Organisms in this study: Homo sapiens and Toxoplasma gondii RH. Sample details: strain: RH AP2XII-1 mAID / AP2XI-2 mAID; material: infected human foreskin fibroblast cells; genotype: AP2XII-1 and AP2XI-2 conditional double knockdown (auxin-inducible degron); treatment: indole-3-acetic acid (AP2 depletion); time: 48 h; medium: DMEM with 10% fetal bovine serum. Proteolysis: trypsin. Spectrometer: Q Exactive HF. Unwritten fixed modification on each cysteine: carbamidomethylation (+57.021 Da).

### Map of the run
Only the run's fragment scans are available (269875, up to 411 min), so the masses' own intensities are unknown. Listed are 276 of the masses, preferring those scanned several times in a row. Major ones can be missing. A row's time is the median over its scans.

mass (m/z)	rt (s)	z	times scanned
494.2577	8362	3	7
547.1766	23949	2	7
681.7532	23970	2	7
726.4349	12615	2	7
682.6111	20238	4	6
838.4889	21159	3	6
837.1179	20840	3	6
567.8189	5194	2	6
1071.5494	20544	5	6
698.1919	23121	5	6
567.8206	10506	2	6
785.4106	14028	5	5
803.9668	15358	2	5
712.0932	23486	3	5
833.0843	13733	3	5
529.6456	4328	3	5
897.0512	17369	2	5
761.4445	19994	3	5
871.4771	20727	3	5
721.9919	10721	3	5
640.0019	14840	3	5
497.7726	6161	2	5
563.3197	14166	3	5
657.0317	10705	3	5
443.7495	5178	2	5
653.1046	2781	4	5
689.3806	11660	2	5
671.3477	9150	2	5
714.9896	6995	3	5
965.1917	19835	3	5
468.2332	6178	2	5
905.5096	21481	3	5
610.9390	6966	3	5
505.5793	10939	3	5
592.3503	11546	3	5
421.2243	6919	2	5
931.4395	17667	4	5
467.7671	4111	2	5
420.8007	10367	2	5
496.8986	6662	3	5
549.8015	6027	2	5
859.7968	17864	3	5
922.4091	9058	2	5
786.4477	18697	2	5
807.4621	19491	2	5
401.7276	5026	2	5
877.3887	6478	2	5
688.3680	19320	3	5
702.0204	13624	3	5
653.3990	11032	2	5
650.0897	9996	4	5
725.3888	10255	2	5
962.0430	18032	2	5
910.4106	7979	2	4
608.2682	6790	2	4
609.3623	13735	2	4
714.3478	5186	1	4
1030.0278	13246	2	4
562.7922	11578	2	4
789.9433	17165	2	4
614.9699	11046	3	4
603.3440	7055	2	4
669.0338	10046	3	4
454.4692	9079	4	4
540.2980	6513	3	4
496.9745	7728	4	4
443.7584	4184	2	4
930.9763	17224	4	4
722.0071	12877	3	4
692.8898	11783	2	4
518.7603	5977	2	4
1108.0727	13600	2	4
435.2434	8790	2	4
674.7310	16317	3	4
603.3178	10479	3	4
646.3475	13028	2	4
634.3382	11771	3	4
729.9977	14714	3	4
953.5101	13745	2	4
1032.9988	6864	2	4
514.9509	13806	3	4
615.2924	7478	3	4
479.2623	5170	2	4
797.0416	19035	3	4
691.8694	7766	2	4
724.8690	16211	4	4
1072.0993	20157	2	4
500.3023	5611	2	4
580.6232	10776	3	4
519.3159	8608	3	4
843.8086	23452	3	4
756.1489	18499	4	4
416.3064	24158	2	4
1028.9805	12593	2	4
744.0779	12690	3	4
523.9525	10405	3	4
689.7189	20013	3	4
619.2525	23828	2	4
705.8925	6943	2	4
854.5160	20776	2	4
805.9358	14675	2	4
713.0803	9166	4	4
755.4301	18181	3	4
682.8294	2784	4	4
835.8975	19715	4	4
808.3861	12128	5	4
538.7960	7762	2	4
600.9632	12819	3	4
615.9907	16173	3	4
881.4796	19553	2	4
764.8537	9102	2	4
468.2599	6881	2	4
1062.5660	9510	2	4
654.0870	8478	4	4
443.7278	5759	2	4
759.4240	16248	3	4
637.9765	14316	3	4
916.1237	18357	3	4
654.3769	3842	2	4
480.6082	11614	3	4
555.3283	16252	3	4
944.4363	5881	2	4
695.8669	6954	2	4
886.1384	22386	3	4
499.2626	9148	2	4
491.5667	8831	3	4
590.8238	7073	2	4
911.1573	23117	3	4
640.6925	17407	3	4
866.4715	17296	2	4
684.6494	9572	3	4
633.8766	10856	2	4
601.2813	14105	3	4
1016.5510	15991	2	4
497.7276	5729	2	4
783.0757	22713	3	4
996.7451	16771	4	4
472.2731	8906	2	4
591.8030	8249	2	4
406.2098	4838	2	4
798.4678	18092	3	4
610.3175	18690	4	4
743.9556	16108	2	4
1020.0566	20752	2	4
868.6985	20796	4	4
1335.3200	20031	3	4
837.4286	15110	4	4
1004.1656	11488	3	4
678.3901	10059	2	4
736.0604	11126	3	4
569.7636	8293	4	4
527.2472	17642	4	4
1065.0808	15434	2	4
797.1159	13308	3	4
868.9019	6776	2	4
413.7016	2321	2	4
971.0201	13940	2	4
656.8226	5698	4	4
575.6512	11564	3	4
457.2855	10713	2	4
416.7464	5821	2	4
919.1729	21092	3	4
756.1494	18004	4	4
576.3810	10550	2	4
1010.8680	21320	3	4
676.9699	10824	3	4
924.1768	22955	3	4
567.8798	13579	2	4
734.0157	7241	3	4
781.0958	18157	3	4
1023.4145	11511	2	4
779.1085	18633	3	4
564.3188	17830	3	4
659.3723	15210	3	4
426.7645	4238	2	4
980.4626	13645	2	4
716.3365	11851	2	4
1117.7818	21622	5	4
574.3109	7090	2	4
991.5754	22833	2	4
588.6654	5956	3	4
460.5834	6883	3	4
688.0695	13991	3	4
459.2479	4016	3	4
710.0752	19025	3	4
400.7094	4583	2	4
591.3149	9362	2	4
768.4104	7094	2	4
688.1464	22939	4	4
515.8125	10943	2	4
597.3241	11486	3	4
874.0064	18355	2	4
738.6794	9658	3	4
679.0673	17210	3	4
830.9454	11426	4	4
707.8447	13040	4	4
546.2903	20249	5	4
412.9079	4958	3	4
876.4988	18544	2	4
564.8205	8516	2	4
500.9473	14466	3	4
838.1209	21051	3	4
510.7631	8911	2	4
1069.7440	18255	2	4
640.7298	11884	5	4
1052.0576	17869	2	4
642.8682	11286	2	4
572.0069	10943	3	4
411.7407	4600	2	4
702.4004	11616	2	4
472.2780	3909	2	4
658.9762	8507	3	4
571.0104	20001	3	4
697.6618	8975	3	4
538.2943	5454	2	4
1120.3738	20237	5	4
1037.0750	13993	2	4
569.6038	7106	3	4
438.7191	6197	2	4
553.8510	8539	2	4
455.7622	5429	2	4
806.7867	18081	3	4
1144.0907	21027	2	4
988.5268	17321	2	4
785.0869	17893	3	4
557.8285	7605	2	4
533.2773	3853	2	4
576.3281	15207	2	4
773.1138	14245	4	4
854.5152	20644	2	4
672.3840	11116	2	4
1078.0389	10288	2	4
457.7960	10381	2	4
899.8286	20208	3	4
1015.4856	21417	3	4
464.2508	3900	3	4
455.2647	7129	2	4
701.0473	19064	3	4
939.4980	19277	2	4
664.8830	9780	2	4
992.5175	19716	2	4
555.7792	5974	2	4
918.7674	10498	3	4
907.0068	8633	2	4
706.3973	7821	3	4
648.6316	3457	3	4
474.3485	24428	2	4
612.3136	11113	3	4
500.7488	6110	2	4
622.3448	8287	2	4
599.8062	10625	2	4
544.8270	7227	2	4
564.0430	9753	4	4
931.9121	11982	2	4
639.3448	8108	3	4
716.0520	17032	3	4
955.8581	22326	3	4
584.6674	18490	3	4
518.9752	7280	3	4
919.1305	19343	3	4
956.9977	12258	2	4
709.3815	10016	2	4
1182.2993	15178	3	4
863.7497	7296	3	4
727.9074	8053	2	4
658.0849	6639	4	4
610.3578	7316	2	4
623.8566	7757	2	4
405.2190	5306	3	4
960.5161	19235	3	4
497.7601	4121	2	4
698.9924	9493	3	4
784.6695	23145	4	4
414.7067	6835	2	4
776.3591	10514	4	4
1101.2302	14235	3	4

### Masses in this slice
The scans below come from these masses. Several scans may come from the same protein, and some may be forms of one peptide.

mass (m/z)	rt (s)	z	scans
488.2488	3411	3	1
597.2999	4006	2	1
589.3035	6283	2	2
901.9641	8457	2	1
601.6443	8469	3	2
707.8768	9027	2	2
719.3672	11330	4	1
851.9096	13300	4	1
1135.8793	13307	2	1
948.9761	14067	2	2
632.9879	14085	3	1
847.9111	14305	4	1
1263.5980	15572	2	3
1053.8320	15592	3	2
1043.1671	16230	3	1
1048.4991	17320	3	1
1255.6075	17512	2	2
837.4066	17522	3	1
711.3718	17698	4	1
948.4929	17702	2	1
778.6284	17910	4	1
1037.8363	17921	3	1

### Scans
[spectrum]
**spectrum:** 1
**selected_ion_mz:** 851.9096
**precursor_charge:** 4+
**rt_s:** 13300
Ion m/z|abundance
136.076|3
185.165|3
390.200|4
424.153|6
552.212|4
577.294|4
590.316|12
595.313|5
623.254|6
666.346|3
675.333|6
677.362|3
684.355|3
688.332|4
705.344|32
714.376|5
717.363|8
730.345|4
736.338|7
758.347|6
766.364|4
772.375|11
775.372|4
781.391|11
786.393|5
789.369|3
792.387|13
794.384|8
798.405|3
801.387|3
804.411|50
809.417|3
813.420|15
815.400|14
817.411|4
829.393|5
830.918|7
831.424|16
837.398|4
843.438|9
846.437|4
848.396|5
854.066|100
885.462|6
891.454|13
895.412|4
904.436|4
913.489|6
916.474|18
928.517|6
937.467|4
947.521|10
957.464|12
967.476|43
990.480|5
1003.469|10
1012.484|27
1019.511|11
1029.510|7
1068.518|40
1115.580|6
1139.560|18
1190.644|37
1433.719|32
First choice: M(+15.99)EFQAIDKDNDGKVSLSELEATYVDSLDQK
Confidence: good
From: Calcium-binding protein TgpCaBP (TGRH88_074190, A0A7J6K452, Toxoplasma gondii)
Fragment annotation: 136.08: immonium Y | 390.20: y3+ | 424.15: b3+ | 552.21: b4+ | 590.32: y5+ | 623.25: b5+ | 705.34: y6+ | 736.34: b6+ | 786.39: y7-H2O+ | 804.41: y7+ | 895.41: b16-H2O++ | 904.44: b16++ | 967.48: y8+ | 1003.47: b18-H2O++ | 1012.48: b18++ | 1068.52: y9+ | 1139.56: y10+

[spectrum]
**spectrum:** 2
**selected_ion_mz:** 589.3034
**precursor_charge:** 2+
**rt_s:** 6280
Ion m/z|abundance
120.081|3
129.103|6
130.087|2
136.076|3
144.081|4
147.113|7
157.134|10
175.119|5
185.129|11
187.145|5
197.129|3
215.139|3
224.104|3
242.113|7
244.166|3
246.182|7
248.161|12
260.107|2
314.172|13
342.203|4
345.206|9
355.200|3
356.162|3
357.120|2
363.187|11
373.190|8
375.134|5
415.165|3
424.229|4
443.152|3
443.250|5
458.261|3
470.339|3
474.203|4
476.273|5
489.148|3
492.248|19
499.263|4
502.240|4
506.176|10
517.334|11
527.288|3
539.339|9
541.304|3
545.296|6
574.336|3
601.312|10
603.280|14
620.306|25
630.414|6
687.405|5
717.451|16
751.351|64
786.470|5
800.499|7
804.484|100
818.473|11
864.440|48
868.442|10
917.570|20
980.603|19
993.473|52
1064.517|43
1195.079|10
First choice: LAELMQMDVK
Confidence: firm
From: Calcium-binding protein TgpCaBP (TGRH88_074190, A0A7J6K452, Toxoplasma gondii)
Fragment annotation: 129.10: y1-H2O+ | 130.09: y1-NH3+ | 147.11: y1+ | 157.13: a2+ | 185.13: b2+ | 246.18: y2+ | 260.11: internal-MQ | 314.17: b3+ | 373.19: internal-LMQ | 375.13: internal-QMD | 474.20: internal-QMDV | 492.25: y4+ | 506.18: internal-MQMD | 603.28: y5-NH3+ | 620.31: y5+ | 751.35: y6+ | 864.44: y7+ | 993.47: y8+ | 1064.52: y9+
Probable second peptide in the scan: GTTISSLGVTLK (2+), giving 517.33: y5+ | 717.45: y7+ | 804.48: y8+ | 917.57: y9+

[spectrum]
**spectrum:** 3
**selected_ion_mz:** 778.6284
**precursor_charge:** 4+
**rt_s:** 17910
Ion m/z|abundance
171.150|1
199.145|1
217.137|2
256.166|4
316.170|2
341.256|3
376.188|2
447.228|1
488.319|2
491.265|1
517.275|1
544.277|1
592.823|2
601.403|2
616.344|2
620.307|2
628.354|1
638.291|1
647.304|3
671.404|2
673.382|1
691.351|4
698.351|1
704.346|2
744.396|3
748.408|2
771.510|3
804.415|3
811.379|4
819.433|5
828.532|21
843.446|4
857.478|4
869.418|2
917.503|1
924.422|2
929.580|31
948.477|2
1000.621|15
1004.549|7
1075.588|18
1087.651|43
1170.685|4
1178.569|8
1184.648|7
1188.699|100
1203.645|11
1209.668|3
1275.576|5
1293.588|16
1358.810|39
First choice: MLALFDLIDTNQDNTIDTEEAKEWSAK
Confidence: good
From: Calcium-binding protein TgpCaBP (TGRH88_074190, A0A7J6K452, Toxoplasma gondii)
Fragment annotation: 217.14: a2+ | 316.17: b3+ | 491.27: y4+ | 620.31: y5+ | 638.29: y11-H2O++ | 647.30: y11++ | 691.35: b6+ | 748.41: y6+ | 811.38: y14++ | 819.43: y7+ | 917.50: b8+ | 924.42: y16-NH3++ | 948.48: y8+ | 1178.57: y10+ | 1275.58: y11-H2O+ | 1293.59: y11+
Probable second peptide in the scan: VVGITSATGGLLSLLR (2+), giving 199.15: b2+ | 256.17: b3+ | 488.32: y4+ | 601.40: y5+ | 771.51: y7+ | 828.53: y8+ | 929.58: y9+ | 1000.62: y10+ | 1087.65: y11+ | 1188.70: y12+ | 1358.81: y14+

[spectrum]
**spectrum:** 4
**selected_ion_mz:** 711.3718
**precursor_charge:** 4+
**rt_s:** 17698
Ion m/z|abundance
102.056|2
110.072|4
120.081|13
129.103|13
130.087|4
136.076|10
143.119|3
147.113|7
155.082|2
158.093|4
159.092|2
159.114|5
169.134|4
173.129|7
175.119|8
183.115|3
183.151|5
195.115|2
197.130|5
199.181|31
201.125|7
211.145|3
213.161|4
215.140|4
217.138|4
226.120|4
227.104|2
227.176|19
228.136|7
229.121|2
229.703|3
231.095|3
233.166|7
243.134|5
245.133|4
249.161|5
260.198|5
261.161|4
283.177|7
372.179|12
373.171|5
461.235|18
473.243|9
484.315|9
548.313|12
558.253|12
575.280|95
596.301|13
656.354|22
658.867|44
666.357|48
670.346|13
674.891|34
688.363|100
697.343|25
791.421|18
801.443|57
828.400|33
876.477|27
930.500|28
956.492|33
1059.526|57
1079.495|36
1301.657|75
First choice: ILMDPGKDEGLMKIEIEEILNAQDK
Confidence: good
From: Calcium-binding protein TgpCaBP (TGRH88_074190, A0A7J6K452, Toxoplasma gondii)
Fragment annotation: 102.06: immonium E | 129.10: y1-H2O+ | 130.09: y1-NH3+ | 147.11: y1+ | 155.08: internal-PG | 199.18: a2+ | 215.14: internal-IE-CO | 217.14: internal-LM-CO | 227.18: b2+ | 228.14: internal-LN | 243.13: internal-IE | 245.13: internal-LM | 283.18: internal-PGK | 372.18: internal-EIE | 373.17: y3-NH3+ | 461.24: y4+ | 473.24: b4+ | 484.32: internal-KIEI | 558.25: y5-NH3+ | 575.28: y5+ | 670.35: y6-H2O+ | 688.36: y6+ | 801.44: y7+ | 930.50: y8+ | 1059.53: y9+ | 1301.66: y11+

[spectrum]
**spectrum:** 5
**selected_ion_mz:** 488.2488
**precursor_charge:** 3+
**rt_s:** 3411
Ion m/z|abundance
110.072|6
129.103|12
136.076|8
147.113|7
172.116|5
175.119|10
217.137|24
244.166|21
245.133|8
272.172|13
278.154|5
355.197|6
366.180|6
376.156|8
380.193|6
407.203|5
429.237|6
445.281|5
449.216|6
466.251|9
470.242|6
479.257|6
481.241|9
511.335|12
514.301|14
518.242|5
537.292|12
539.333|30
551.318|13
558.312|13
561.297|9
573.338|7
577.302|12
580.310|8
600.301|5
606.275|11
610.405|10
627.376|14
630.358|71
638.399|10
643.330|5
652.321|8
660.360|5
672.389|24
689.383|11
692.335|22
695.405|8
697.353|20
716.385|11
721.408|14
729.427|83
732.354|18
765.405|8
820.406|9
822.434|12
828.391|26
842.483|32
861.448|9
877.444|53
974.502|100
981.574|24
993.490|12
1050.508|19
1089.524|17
First choice: ILM(+15.99)DPGKDEGLMK
Confidence: firm
From: Calcium-binding protein TgpCaBP (TGRH88_074190, A0A7J6K452, Toxoplasma gondii)
Fragment annotation: 129.10: y1-H2O+ | 147.11: y1+ | 278.15: y2+ | 376.16: internal-LM(+15.99)D | 577.30: y5+ | 692.34: y6+ | 822.43: b8-CH4SO+ | 877.44: y8+ | 974.50: y9+ | 1089.52: y10+

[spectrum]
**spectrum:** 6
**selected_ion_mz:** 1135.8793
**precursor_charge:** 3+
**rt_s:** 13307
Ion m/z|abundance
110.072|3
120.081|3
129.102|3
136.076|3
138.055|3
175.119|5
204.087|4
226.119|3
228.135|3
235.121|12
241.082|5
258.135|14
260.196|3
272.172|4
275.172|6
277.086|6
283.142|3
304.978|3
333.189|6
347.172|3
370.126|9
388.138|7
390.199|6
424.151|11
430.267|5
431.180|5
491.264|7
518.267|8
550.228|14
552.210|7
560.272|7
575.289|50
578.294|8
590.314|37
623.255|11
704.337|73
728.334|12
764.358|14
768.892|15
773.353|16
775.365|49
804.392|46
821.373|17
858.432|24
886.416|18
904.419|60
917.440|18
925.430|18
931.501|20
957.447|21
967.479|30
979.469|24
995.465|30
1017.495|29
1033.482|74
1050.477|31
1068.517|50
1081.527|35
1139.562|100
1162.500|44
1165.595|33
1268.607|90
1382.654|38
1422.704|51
First choice: M(+15.99)EFQAIDKDNDGKVSLSELEATYVDSLDQK isolated at M+1
Confidence: good
From: Calcium-binding protein TgpCaBP (TGRH88_074190, A0A7J6K452, Toxoplasma gondii)
Fragment annotation: 120.08: immonium F | 129.10: y1-H2O+ | 136.08: immonium Y | 275.17: y2+ | 277.09: b2+ | 347.17: internal-FQA | 390.20: y3+ | 424.15: b3+ | 431.18: internal-DSLD | 552.21: b4+ | 590.31: y5+ | 623.26: b5+ | 904.42: b16++ | 967.48: y8+ | 979.47: b8+ | 1068.52: y9+ | 1139.56: y10+ | 1268.61: y11+ | 1382.65: y25-H2O++

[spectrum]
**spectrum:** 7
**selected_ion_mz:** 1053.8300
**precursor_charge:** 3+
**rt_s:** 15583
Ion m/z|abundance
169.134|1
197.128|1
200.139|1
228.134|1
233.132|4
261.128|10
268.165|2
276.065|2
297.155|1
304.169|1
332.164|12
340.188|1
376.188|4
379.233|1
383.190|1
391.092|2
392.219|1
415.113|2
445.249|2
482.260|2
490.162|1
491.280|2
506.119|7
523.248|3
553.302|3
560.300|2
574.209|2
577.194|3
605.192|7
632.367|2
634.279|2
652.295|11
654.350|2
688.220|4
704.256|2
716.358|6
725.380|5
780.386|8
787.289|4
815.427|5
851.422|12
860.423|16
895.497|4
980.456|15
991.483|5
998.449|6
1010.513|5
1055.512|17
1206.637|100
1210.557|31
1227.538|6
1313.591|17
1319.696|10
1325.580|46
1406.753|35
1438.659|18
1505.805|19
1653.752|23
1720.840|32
First choice: M(+15.99)LALFDLIDTNQDNTIDTEEAKEW(+31.99)SAK
Confidence: speculative
From: Calcium-binding protein TgpCaBP (TGRH88_074190, A0A7J6K452, Toxoplasma gondii), if the peptide is right
Fragment annotation: 197.13: b2-CH4SO+ | 200.14: y2-H2O+ | 233.13: a2+ | 261.13: b2+ | 268.17: b3-CH4SO+ | 304.17: a3+ | 332.16: b3+ | 376.19: internal-LFD | 445.25: b4+ | 523.25: y4+ | 634.28: y5-H2O+ | 652.30: y5+ | 780.39: y6+ | 851.42: y7+ | 980.46: y8+ | 1210.56: y10+ | 1325.58: y11+ | 1438.66: y12+ | 1653.75: y14+

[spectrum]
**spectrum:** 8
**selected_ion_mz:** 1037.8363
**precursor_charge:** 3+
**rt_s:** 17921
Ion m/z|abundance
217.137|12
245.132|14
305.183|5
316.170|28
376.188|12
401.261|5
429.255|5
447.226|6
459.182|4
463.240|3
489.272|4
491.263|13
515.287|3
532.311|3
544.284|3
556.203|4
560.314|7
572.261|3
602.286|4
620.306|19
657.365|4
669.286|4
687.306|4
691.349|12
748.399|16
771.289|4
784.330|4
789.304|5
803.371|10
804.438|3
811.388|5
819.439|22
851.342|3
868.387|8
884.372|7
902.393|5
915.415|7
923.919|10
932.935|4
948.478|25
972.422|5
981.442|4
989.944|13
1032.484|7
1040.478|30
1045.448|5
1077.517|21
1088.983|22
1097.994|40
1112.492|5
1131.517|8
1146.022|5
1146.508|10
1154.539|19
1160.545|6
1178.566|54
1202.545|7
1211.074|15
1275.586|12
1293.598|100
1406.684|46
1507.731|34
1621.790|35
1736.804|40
The same neutral mass as scan 3, in a different charge state and at about the same time. Recurring here: scan 3's y4+, y5+, y6+, y7+, y8+, y10+, y11+ and y14++.
First choice: MLALFDLIDTNQDNTIDTEEAKEWSAK
Confidence: firm
From: Calcium-binding protein TgpCaBP (TGRH88_074190, A0A7J6K452, Toxoplasma gondii)
Fragment annotation: 217.14: a2+ | 245.13: b2+ | 305.18: y3+ | 316.17: b3+ | 376.19: internal-LFD | 401.26: a4+ | 429.26: b4+ | 447.23: internal-ALFD | 459.18: internal-DTNQ | 489.27: internal-LFDL | 491.26: y4+ | 620.31: y5+ | 691.35: b6+ | 748.40: y6+ | 804.44: b7+ | 811.39: y14++ | 819.44: y7+ | 923.92: y16-H2O++ | 932.94: y16++ | 948.48: y8+ | 981.44: y17-NH3++ | 989.94: y17++ | 1040.48: y18++ | 1077.52: y9+ | 1088.98: y19-H2O++ | 1097.99: y19++ | 1146.02: y20-NH3++ | 1154.54: y20++ | 1178.57: y10+ | 1211.07: y21++ | 1275.59: y11-H2O+ | 1293.60: y11+ | 1406.68: y12+ | 1507.73: y13+ | 1621.79: y14+ | 1736.80: y15+

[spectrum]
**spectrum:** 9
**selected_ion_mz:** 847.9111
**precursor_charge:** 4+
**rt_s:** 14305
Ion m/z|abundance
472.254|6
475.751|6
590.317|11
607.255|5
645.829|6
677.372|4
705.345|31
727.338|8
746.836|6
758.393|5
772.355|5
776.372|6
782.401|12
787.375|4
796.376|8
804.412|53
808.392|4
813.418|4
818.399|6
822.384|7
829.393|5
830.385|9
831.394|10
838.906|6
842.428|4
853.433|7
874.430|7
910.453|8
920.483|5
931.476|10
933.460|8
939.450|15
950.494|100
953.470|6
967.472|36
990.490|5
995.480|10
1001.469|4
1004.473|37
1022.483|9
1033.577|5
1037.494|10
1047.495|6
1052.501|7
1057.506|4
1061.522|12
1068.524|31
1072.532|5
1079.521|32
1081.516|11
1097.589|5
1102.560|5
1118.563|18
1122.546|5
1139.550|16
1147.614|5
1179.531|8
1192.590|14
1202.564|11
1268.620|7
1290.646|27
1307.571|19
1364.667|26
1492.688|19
Relative to scan 1, the neutral mass is about 15.99 Da lighter. The peaks in common include scan 1's y5+, y6+, y7+, y8+, y9+ and y10+. Shifted by that mass, divided by the ion's charge: that scan's b5+ to 607.26, b18++ to 1004.47.
First choice: MEFQAIDKDNDGKVSLSELEATYVDSLDQK
Confidence: good
From: Calcium-binding protein TgpCaBP (TGRH88_074190, A0A7J6K452, Toxoplasma gondii)
Fragment annotation: 590.32: y5+ | 607.26: b5+ | 705.35: y6+ | 746.84: b13++ | 787.38: y7-NH3+ | 796.38: b14++ | 804.41: y7+ | 831.39: b15-NH3++ | 967.47: y8+ | 995.48: b18-H2O++ | 1004.47: b18++ | 1052.50: b19-NH3++ | 1068.52: y9+ | 1081.52: b29+++ | 1122.55: y10-NH3+ | 1139.55: y10+ | 1202.56: b22-H2O++ | 1268.62: y11+ | 1307.57: b11+ | 1364.67: y12-NH3+ | 1492.69: b13+

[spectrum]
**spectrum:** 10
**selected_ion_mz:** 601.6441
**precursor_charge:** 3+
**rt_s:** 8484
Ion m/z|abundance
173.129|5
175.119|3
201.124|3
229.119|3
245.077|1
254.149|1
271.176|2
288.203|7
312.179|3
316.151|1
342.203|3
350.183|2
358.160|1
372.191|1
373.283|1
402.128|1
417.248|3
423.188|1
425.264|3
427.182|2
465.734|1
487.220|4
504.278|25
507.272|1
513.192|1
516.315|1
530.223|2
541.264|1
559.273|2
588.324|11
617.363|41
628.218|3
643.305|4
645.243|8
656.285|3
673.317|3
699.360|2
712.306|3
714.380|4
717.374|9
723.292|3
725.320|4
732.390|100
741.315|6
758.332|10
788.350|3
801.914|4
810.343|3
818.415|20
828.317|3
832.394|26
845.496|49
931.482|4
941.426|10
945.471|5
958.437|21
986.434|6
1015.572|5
First choice: TVDKDNDGLLDLSEIR
Confidence: firm
From: Calcium-binding protein TgpCaBP (TGRH88_074190, A0A7J6K452, Toxoplasma gondii)
Fragment annotation: 173.13: a2+ | 175.12: y1+ | 201.12: b2+ | 229.12: internal-LD | 271.18: y2-NH3+ | 288.20: y2+ | 316.15: b3+ | 342.20: internal-LLD | 402.13: internal-DNDG | 417.25: y3+ | 423.19: b8++ | 504.28: y4+ | 541.26: b5-H2O+ | 559.27: b5+ | 617.36: y5+ | 656.29: b6-NH3+ | 673.32: b6+ | 714.38: y6-H2O+ | 732.39: y6+ | 788.35: b7+ | 941.43: b9-NH3+ | 1015.57: y9+

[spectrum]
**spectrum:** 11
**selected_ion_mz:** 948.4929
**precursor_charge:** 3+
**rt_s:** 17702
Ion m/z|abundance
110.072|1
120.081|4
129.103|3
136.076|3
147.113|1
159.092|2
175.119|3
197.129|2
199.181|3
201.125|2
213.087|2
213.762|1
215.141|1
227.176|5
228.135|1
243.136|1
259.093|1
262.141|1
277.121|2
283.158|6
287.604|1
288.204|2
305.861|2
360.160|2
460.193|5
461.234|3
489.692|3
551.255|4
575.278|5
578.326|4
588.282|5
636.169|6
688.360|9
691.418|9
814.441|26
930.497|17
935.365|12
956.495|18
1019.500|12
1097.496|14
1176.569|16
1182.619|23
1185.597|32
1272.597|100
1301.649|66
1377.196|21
First choice: ILMDPGKDEGLMKIEIEEILNAQDK isolated at M+1
Confidence: good
From: Calcium-binding protein TgpCaBP (TGRH88_074190, A0A7J6K452, Toxoplasma gondii)
Fragment annotation: 129.10: y1-H2O+ | 147.11: y1+ | 199.18: a2+ | 227.18: b2+ | 262.14: y2+ | 360.16: internal-LMD | 461.23: y4+ | 575.28: y5+ | 688.36: y6+ | 930.50: y8+ | 1182.62: b21-H2O++ | 1185.60: y21++ | 1301.65: y11+

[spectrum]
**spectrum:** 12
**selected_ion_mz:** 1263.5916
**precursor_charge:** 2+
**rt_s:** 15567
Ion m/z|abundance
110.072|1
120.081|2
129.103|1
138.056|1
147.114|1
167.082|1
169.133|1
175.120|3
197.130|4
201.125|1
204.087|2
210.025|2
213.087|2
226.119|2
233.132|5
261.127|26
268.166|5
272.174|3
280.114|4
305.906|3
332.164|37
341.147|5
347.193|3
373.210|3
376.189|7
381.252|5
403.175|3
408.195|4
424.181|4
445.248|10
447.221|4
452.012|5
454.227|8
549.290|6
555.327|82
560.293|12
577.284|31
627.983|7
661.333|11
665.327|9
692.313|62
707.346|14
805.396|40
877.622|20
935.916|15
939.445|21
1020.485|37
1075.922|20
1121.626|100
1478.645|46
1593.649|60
First choice: M(+15.99)LALFDLIDTNQDNTIDTEEAK
Confidence: good
From: Calcium-binding protein TgpCaBP (TGRH88_074190, A0A7J6K452, Toxoplasma gondii)
Fragment annotation: 120.08: immonium F | 129.10: y1-H2O+ | 147.11: y1+ | 197.13: b2-CH4SO+ | 201.13: y2-NH3+ | 233.13: a2+ | 261.13: b2+ | 268.17: b3-CH4SO+ | 332.16: b3+ | 347.19: y3+ | 376.19: internal-LFD | 381.25: b4-CH4SO+ | 445.25: b4+ | 577.28: y5+ | 692.31: y6+ | 707.35: b6+ | 805.40: y7+ | 1020.49: y9+

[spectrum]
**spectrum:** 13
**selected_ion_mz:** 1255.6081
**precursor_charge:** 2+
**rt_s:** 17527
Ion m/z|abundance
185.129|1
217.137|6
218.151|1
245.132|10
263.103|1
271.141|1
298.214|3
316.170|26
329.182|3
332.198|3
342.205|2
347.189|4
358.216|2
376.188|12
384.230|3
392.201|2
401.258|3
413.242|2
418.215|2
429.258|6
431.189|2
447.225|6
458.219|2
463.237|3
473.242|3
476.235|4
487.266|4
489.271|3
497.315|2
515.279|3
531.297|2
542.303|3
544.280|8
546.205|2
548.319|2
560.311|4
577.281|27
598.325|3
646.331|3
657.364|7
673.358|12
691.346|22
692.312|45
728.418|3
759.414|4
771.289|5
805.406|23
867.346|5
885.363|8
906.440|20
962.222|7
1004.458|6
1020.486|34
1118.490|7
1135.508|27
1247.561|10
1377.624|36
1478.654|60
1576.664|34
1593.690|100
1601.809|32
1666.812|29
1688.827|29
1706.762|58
Compared with scan 12, the neutral mass is about 15.97 Da lighter. The peaks in common include that scan's y3+, y5+, y6+, y7+ and y9+.
First choice: MLALFDLIDTNQDNTIDTEEAK
Confidence: good
From: Calcium-binding protein TgpCaBP (TGRH88_074190, A0A7J6K452, Toxoplasma gondii)
Fragment annotation: 185.13: internal-LA | 217.14: a2+ | 218.15: y2+ | 245.13: b2+ | 263.10: internal-FD | 298.21: internal-LAL | 316.17: b3+ | 329.18: y3-H2O+ | 332.20: internal-ALF | 342.21: internal-DLI | 347.19: y3+ | 376.19: internal-LFD | 401.26: a4+ | 429.26: b4+ | 447.23: internal-ALFD | 458.22: y4-H2O+ | 476.24: y4+ | 489.27: internal-LFDL | 577.28: y5+ | 691.35: b6+ | 692.31: y6+ | 805.41: y7+ | 906.44: y8+ | 1020.49: y9+ | 1118.49: y10-NH3+ | 1135.51: y10+ | 1377.62: y12+ | 1478.65: y13+ | 1576.66: y14-NH3+ | 1593.69: y14+ | 1706.76: y15+

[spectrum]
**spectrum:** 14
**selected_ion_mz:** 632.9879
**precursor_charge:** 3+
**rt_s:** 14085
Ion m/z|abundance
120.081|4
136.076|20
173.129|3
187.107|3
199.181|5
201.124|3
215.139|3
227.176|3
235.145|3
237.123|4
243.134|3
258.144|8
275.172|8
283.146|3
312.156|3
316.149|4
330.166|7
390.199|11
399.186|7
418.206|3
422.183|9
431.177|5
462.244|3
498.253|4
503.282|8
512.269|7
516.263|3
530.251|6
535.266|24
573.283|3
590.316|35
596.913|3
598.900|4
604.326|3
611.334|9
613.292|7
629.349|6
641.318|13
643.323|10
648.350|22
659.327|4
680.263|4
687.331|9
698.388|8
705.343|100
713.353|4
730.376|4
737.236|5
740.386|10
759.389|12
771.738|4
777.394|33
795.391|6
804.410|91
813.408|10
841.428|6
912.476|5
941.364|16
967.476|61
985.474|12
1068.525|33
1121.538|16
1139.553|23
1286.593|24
Relative to scan 9, the neutral mass is about 1491.67 Da lighter. Recurring here: scan 9's y5+, y6+, y7+, y8+, y9+ and y10+.
First choice: VSLSELEATYVDSLDQK
Confidence: firm
From: Calcium-binding protein TgpCaBP (TGRH88_074190, A0A7J6K452, Toxoplasma gondii)
Fragment annotation: 136.08: immonium Y | 173.13: internal-SL-CO | 187.11: b2+ | 201.12: internal-SL | 215.14: internal-EL-CO | 243.13: internal-EL | 258.14: y2-NH3+ | 275.17: y2+ | 312.16: internal-LSE-H2O | 316.15: internal-DSL | 330.17: internal-LSE | 390.20: y3+ | 431.18: internal-DSLD | 498.25: b5-H2O+ | 503.28: y4+ | 516.26: b5+ | 573.28: y5-NH3+ | 590.32: y5+ | 611.33: b6-H2O+ | 629.35: b6+ | 687.33: y6-H2O+ | 705.34: y6+ | 740.39: b7-H2O+ | 804.41: y7+ | 912.48: b9-H2O+ | 967.48: y8+ | 1068.53: y9+ | 1121.54: y10-H2O+ | 1139.55: y10+

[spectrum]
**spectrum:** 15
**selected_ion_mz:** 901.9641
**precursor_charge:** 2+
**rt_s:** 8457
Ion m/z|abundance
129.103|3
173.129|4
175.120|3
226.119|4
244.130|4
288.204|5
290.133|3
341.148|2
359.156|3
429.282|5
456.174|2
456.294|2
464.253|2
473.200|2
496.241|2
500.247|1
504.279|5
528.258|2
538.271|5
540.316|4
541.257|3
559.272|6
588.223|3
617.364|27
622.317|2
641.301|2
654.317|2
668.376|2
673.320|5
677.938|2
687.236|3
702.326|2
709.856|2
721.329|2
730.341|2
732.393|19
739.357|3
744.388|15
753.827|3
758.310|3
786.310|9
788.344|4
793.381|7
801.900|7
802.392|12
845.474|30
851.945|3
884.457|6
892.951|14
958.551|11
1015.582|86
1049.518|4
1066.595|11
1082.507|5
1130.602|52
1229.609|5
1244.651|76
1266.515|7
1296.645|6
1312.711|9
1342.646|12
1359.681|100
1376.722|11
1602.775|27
Same neutral mass as scan 10, in a different charge state and at about the same time. The peaks in common include scan 10's b6+, b7+, y1+, y2+, y4+, y5+, y6+ and y9+.
First choice: TVDKDNDGLLDLSEIR
Confidence: firm
From: Calcium-binding protein TgpCaBP (TGRH88_074190, A0A7J6K452, Toxoplasma gondii)
Fragment annotation: 173.13: a2+ | 175.12: y1+ | 244.13: internal-DK | 288.20: y2+ | 359.16: internal-DKD | 473.20: internal-DKDN | 504.28: y4+ | 541.26: b5-H2O+ | 559.27: b5+ | 617.36: y5+ | 673.32: b6+ | 732.39: y6+ | 744.39: y13++ | 788.34: b7+ | 793.38: y14-NH3++ | 801.90: y14++ | 845.47: y7+ | 892.95: parent-H2O++ | 958.55: y8+ | 1015.58: y9+ | 1130.60: y10+ | 1244.65: y11+ | 1342.65: y12-NH3+ | 1359.68: y12+

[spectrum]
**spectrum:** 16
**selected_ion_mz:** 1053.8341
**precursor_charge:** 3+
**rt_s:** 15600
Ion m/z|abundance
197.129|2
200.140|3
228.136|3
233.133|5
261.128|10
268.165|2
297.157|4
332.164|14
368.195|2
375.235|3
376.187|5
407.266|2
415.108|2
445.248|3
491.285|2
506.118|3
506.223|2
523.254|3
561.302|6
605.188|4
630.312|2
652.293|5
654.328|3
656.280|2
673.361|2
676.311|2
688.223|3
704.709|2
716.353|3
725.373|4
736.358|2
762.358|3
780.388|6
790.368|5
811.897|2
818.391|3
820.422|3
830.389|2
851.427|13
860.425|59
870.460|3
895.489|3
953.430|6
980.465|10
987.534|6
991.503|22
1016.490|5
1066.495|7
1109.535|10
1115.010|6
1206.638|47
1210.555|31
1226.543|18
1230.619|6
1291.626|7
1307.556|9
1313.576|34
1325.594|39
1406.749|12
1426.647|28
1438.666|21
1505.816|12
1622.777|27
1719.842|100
First choice: M(+15.99)LALFDLIDTNQDNTIDTEEAKEW(+31.99)SAK
Confidence: speculative
From: Calcium-binding protein TgpCaBP (TGRH88_074190, A0A7J6K452, Toxoplasma gondii), if the peptide is right
Fragment annotation: 197.13: b2-CH4SO+ | 200.14: y2-H2O+ | 233.13: a2+ | 261.13: b2+ | 268.17: b3-CH4SO+ | 332.16: b3+ | 376.19: internal-LFD | 445.25: b4+ | 506.22: y4-NH3+ | 523.25: y4+ | 652.29: y5+ | 780.39: y6+ | 818.39: y14-H2O++ | 820.42: b7+ | 851.43: y7+ | 980.47: y8+ | 1210.56: y10+ | 1307.56: y11-H2O+ | 1325.59: y11+ | 1438.67: y12+

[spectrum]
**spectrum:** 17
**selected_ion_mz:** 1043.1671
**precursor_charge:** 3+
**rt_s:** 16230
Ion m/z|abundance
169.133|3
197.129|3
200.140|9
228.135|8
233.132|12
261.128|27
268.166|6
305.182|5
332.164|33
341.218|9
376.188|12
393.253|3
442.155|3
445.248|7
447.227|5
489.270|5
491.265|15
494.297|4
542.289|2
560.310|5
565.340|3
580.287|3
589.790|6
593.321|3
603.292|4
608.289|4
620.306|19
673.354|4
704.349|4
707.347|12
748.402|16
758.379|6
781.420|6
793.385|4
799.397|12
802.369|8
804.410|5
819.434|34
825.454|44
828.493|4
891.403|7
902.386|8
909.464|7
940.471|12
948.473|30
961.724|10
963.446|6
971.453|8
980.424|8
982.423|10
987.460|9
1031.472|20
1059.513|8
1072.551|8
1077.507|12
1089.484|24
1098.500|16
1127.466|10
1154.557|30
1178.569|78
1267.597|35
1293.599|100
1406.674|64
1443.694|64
Against scan 8, this peptide measures about 15.99 Da heavier. Recurring here: scan 8's y5+, y6+, y7+, y8+, y9+, y10+, y11+ and y12+. Shifted by that mass: scan 8's b2+ to 261.13, b3+ to 332.16, b4+ to 445.25, b6+ to 707.35.
First choice: M(+15.99)LALFDLIDTNQDNTIDTEEAKEWSAK
Confidence: firm
From: Calcium-binding protein TgpCaBP (TGRH88_074190, A0A7J6K452, Toxoplasma gondii)
Fragment annotation: 197.13: b2-CH4SO+ | 200.14: y2-H2O+ | 233.13: a2+ | 261.13: b2+ | 268.17: b3-CH4SO+ | 305.18: y3+ | 332.16: b3+ | 376.19: internal-LFD | 445.25: b4+ | 447.23: internal-ALFD | 489.27: internal-LFDL | 491.27: y4+ | 589.79: y10++ | 620.31: y5+ | 707.35: b6+ | 748.40: y6+ | 819.43: y7+ | 948.47: y8+ | 1031.47: y18-H2O++ | 1059.51: y9-H2O+ | 1077.51: y9+ | 1089.48: y19-NH3++ | 1178.57: y10+ | 1293.60: y11+ | 1406.67: y12+

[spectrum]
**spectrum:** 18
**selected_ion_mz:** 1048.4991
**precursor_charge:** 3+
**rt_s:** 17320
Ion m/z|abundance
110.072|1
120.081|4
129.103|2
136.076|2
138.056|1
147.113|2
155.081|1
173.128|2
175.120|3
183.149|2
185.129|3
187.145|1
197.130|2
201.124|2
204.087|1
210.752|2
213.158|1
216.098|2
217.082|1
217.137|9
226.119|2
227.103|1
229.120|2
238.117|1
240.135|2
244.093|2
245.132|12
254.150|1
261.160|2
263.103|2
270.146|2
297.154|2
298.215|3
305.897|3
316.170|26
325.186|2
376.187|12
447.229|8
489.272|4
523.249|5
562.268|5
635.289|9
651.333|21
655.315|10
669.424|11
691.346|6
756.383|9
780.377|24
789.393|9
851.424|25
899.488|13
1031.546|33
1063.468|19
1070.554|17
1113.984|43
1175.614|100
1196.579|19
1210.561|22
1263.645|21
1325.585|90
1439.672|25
First choice: MLALFDLIDTNQDNTIDTEEAKEW(+31.99)SAK
Confidence: speculative
From: Calcium-binding protein TgpCaBP (TGRH88_074190, A0A7J6K452, Toxoplasma gondii), if the peptide is right
Fragment annotation: 120.08: immonium F | 129.10: y1-H2O+ | 147.11: y1+ | 185.13: internal-LA | 201.12: y2-NH3+ | 216.10: internal-TN | 217.08: internal-DT | 217.14: a2+ | 229.12: internal-DL | 244.09: internal-QD | 245.13: b2+ | 261.16: internal-LF | 263.10: internal-FD | 298.22: internal-LAL | 316.17: b3+ | 376.19: internal-LFD | 489.27: internal-LFDL | 523.25: y4+ | 691.35: b6+ | 780.38: y6+ | 851.42: y7+ | 1113.98: y19++ | 1210.56: y10+ | 1325.59: y11+

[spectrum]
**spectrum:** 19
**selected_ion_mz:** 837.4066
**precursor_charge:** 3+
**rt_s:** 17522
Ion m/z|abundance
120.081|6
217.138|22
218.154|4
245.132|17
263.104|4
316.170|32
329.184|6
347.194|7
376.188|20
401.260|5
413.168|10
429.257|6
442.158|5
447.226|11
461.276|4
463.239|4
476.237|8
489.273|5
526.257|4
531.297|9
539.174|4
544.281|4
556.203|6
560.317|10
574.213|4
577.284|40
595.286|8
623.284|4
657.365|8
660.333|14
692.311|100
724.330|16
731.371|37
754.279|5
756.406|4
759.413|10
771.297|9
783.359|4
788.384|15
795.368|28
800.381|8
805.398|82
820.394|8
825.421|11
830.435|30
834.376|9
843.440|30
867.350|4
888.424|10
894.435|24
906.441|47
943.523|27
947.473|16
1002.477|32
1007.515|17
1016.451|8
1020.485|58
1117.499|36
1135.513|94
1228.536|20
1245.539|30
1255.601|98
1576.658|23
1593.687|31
Same neutral mass as scan 13, in a different charge state and at about the same time. Recurring here: that scan's y4+, y5+, y6+, y7+, y8+, y9+, y10+ and y14+.
First choice: MLALFDLIDTNQDNTIDTEEAK
Confidence: firm
From: Calcium-binding protein TgpCaBP (TGRH88_074190, A0A7J6K452, Toxoplasma gondii)
Fragment annotation: 120.08: immonium F | 217.14: a2+ | 218.15: y2+ | 245.13: b2+ | 263.10: internal-FD | 316.17: b3+ | 329.18: y3-H2O+ | 347.19: y3+ | 376.19: internal-LFD | 401.26: a4+ | 429.26: b4+ | 447.23: internal-ALFD | 476.24: y4+ | 489.27: internal-LFDL | 577.28: y5+ | 623.28: y11-H2O++ | 692.31: y6+ | 805.40: y7+ | 888.42: y8-H2O+ | 906.44: y8+ | 1002.48: y9-H2O+ | 1020.49: y9+ | 1117.50: y10-H2O+ | 1135.51: y10+ | 1255.60: parent++ | 1576.66: y14-NH3+ | 1593.69: y14+

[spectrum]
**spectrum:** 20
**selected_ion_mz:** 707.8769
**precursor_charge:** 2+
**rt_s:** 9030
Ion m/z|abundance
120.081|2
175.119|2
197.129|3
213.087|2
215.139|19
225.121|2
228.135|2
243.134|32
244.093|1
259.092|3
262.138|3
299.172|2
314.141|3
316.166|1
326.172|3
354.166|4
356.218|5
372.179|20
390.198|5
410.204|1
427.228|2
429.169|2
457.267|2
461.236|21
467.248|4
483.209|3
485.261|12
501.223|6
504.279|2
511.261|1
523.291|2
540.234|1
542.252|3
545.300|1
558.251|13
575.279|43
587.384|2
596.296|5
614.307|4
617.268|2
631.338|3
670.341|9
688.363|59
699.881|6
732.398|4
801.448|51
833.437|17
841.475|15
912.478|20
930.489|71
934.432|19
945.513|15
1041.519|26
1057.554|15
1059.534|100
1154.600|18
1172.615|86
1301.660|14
Relative to scan 4, this peptide measures about 1427.72 Da lighter. The peaks in common include scan 4's y4+, y5+, y6+, y7+, y8+, y9+ and y11+.
First choice: IEIEEILNAQDK
Confidence: firm
From: Calcium-binding protein TgpCaBP (TGRH88_074190, A0A7J6K452, Toxoplasma gondii)
Fragment annotation: 215.14: a2+ | 225.12: b2-H2O+ | 228.14: internal-LN | 243.13: b2+ | 244.09: internal-QD | 259.09: internal-EE | 262.14: y2+ | 299.17: internal-LNA | 354.17: internal-EIE-H2O | 356.22: b3+ | 372.18: internal-EIE | 390.20: y3+ | 427.23: internal-LNAQ | 457.27: a4+ | 461.24: y4+ | 467.25: b4-H2O+ | 485.26: b4+ | 501.22: internal-EIEE | 558.25: y5-NH3+ | 575.28: y5+ | 596.30: b5-H2O+ | 614.31: b5+ | 688.36: y6+ | 801.45: y7+ | 912.48: y8-H2O+ | 930.49: y8+ | 1041.52: y9-H2O+ | 1059.53: y9+ | 1154.60: y10-H2O+ | 1172.62: y10+ | 1301.66: y11+

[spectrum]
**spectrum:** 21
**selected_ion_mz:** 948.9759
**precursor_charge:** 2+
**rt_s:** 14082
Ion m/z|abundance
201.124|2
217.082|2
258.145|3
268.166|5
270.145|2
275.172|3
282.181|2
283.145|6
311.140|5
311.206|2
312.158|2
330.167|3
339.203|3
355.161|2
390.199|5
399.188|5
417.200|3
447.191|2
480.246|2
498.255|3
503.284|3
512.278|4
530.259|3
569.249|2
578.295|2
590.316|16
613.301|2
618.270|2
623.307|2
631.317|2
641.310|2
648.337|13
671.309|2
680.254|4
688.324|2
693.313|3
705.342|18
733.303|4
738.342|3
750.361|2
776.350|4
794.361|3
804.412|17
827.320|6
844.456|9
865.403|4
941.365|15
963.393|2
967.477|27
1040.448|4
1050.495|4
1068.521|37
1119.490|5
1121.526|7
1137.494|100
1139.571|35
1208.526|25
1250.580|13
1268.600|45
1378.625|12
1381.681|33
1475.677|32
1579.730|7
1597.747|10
The same neutral mass as scan 14, in a different charge state and at about the same time. The peaks in common include scan 14's y3+, y4+, y5+, y6+, y7+, y8+, y9+ and y10+.
First choice: VSLSELEATYVDSLDQK
Confidence: firm
From: Calcium-binding protein TgpCaBP (TGRH88_074190, A0A7J6K452, Toxoplasma gondii)
Fragment annotation: 201.12: internal-SL | 217.08: internal-SE | 258.15: y2-NH3+ | 275.17: y2+ | 282.18: b3-H2O+ | 312.16: internal-LSE-H2O | 330.17: internal-LSE | 390.20: y3+ | 417.20: internal-SLSE | 498.26: b5-H2O+ | 503.28: y4+ | 590.32: y5+ | 705.34: y6+ | 804.41: y7+ | 967.48: y8+ | 1068.52: y9+ | 1139.57: y10+ | 1250.58: y11-H2O+ | 1268.60: y11+ | 1381.68: y12+ | 1597.75: y14+

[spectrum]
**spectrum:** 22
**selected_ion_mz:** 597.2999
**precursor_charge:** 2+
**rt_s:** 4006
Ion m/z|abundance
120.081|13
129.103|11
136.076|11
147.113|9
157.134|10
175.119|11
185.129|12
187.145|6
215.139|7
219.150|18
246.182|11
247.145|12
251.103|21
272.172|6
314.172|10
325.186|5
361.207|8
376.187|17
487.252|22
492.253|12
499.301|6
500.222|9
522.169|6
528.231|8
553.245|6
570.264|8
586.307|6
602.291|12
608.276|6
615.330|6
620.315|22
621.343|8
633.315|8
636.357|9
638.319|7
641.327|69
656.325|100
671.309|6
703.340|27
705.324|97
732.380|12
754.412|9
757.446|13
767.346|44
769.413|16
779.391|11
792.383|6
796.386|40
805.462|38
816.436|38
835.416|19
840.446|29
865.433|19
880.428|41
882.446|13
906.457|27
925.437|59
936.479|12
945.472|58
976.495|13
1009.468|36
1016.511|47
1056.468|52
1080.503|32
Relative to scan 2, this peptide measures about 15.99 Da heavier. Shared peaks include scan 2's b2+, b3+, y1+, y2+, y4+ and y5+. Shifted by that mass: that scan's y6+ to 767.35, y7+ to 880.43, y8+ to 1009.47, y9+ to 1080.50.
First choice: LAELM(+15.99)QMDVK
Confidence: firm
From: Calcium-binding protein TgpCaBP (TGRH88_074190, A0A7J6K452, Toxoplasma gondii)
Fragment annotation: 129.10: y1-H2O+ | 147.11: y1+ | 157.13: a2+ | 185.13: b2+ | 246.18: y2+ | 314.17: b3+ | 361.21: y3+ | 492.25: y4+ | 602.29: y5-H2O+ | 620.32: y5+ | 767.35: y6+ | 880.43: y7+ | 945.47: y8-CH4SO+ | 1009.47: y8+ | 1016.51: y9-CH4SO+ | 1080.50: y9+

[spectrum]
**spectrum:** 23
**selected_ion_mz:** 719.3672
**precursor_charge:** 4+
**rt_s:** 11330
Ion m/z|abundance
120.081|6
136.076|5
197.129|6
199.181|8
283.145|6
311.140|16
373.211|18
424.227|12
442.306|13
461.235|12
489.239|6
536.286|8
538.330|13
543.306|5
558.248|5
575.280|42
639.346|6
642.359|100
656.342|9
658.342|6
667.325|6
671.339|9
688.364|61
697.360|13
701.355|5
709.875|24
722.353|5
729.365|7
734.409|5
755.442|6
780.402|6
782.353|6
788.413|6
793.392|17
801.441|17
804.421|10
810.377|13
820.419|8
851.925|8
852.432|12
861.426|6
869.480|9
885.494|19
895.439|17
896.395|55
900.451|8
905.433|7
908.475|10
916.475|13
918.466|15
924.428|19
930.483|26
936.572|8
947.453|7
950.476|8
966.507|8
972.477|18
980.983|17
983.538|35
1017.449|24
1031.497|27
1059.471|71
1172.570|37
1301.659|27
Compared with scan 4, the neutral mass is about 31.98 Da heavier. Recurring here: that scan's y4+, y5+, y6+, y7+, y8+ and y11+.
First choice: ILM(+15.99)DPGKDEGLM(+15.99)KIEIEEILNAQDK
Confidence: good
From: Calcium-binding protein TgpCaBP (TGRH88_074190, A0A7J6K452, Toxoplasma gondii)
Fragment annotation: 199.18: a2+ | 461.24: y4+ | 489.24: b4+ | 558.25: y5-NH3+ | 575.28: y5+ | 671.34: y6-NH3+ | 688.36: y6+ | 722.35: b13-NH3++ | 801.44: y7+ | 851.93: b15++ | 852.43: b15++ M+1 | 908.48: b16++ | 930.48: y8+ | 1301.66: y11+

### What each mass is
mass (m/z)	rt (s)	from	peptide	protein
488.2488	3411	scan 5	ILM(+15.99)DPGKDEGLMK	TGRH88_074190
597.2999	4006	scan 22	LAELM(+15.99)QMDVK	TGRH88_074190
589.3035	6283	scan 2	LAELMQMDVK	TGRH88_074190
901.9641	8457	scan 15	TVDKDNDGLLDLSEIR	TGRH88_074190
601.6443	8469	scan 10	TVDKDNDGLLDLSEIR	TGRH88_074190
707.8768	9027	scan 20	IEIEEILNAQDK	TGRH88_074190
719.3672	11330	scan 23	ILM(+15.99)DPGKDEGLM(+15.99)KIEIEEILNAQDK	TGRH88_074190
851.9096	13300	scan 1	M(+15.99)EFQAIDKDNDGKVSLSELEATYVDSLDQK	TGRH88_074190
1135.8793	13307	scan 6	M(+15.99)EFQAIDKDNDGKVSLSELEATYVDSLDQK isolated at M+1	TGRH88_074190
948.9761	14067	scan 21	VSLSELEATYVDSLDQK	TGRH88_074190
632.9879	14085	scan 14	VSLSELEATYVDSLDQK	TGRH88_074190
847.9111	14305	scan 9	MEFQAIDKDNDGKVSLSELEATYVDSLDQK	TGRH88_074190
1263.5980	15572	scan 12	M(+15.99)LALFDLIDTNQDNTIDTEEAK	TGRH88_074190
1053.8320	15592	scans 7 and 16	M(+15.99)LALFDLIDTNQDNTIDTEEAKEW(+31.99)SAK (only a guess)	TGRH88_074190, if the peptide is right
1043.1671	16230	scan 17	M(+15.99)LALFDLIDTNQDNTIDTEEAKEWSAK	TGRH88_074190
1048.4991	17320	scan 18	MLALFDLIDTNQDNTIDTEEAKEW(+31.99)SAK (only a guess)	TGRH88_074190, if the peptide is right
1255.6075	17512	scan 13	MLALFDLIDTNQDNTIDTEEAK	TGRH88_074190
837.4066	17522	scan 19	MLALFDLIDTNQDNTIDTEEAK	TGRH88_074190
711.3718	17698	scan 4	ILMDPGKDEGLMKIEIEEILNAQDK	TGRH88_074190
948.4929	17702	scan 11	ILMDPGKDEGLMKIEIEEILNAQDK isolated at M+1	TGRH88_074190
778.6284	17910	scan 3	MLALFDLIDTNQDNTIDTEEAKEWSAK	TGRH88_074190
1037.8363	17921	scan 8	MLALFDLIDTNQDNTIDTEEAKEWSAK	TGRH88_074190

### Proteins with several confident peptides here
- Scans 1, 2, 3, 4, 5, 6, 8, 9, 10, 11, 12, 13, 14, 15, 17, 19, 20, 21, 22 and 23: 9 peptides of Calcium-binding protein TgpCaBP (TGRH88_074190, A0A7J6K452, Toxoplasma gondii). These scans cover residues 67-76, 82-108, 120-149 and 164-204 of its 335 residues. Scans 7, 16 and 18 may belong here too.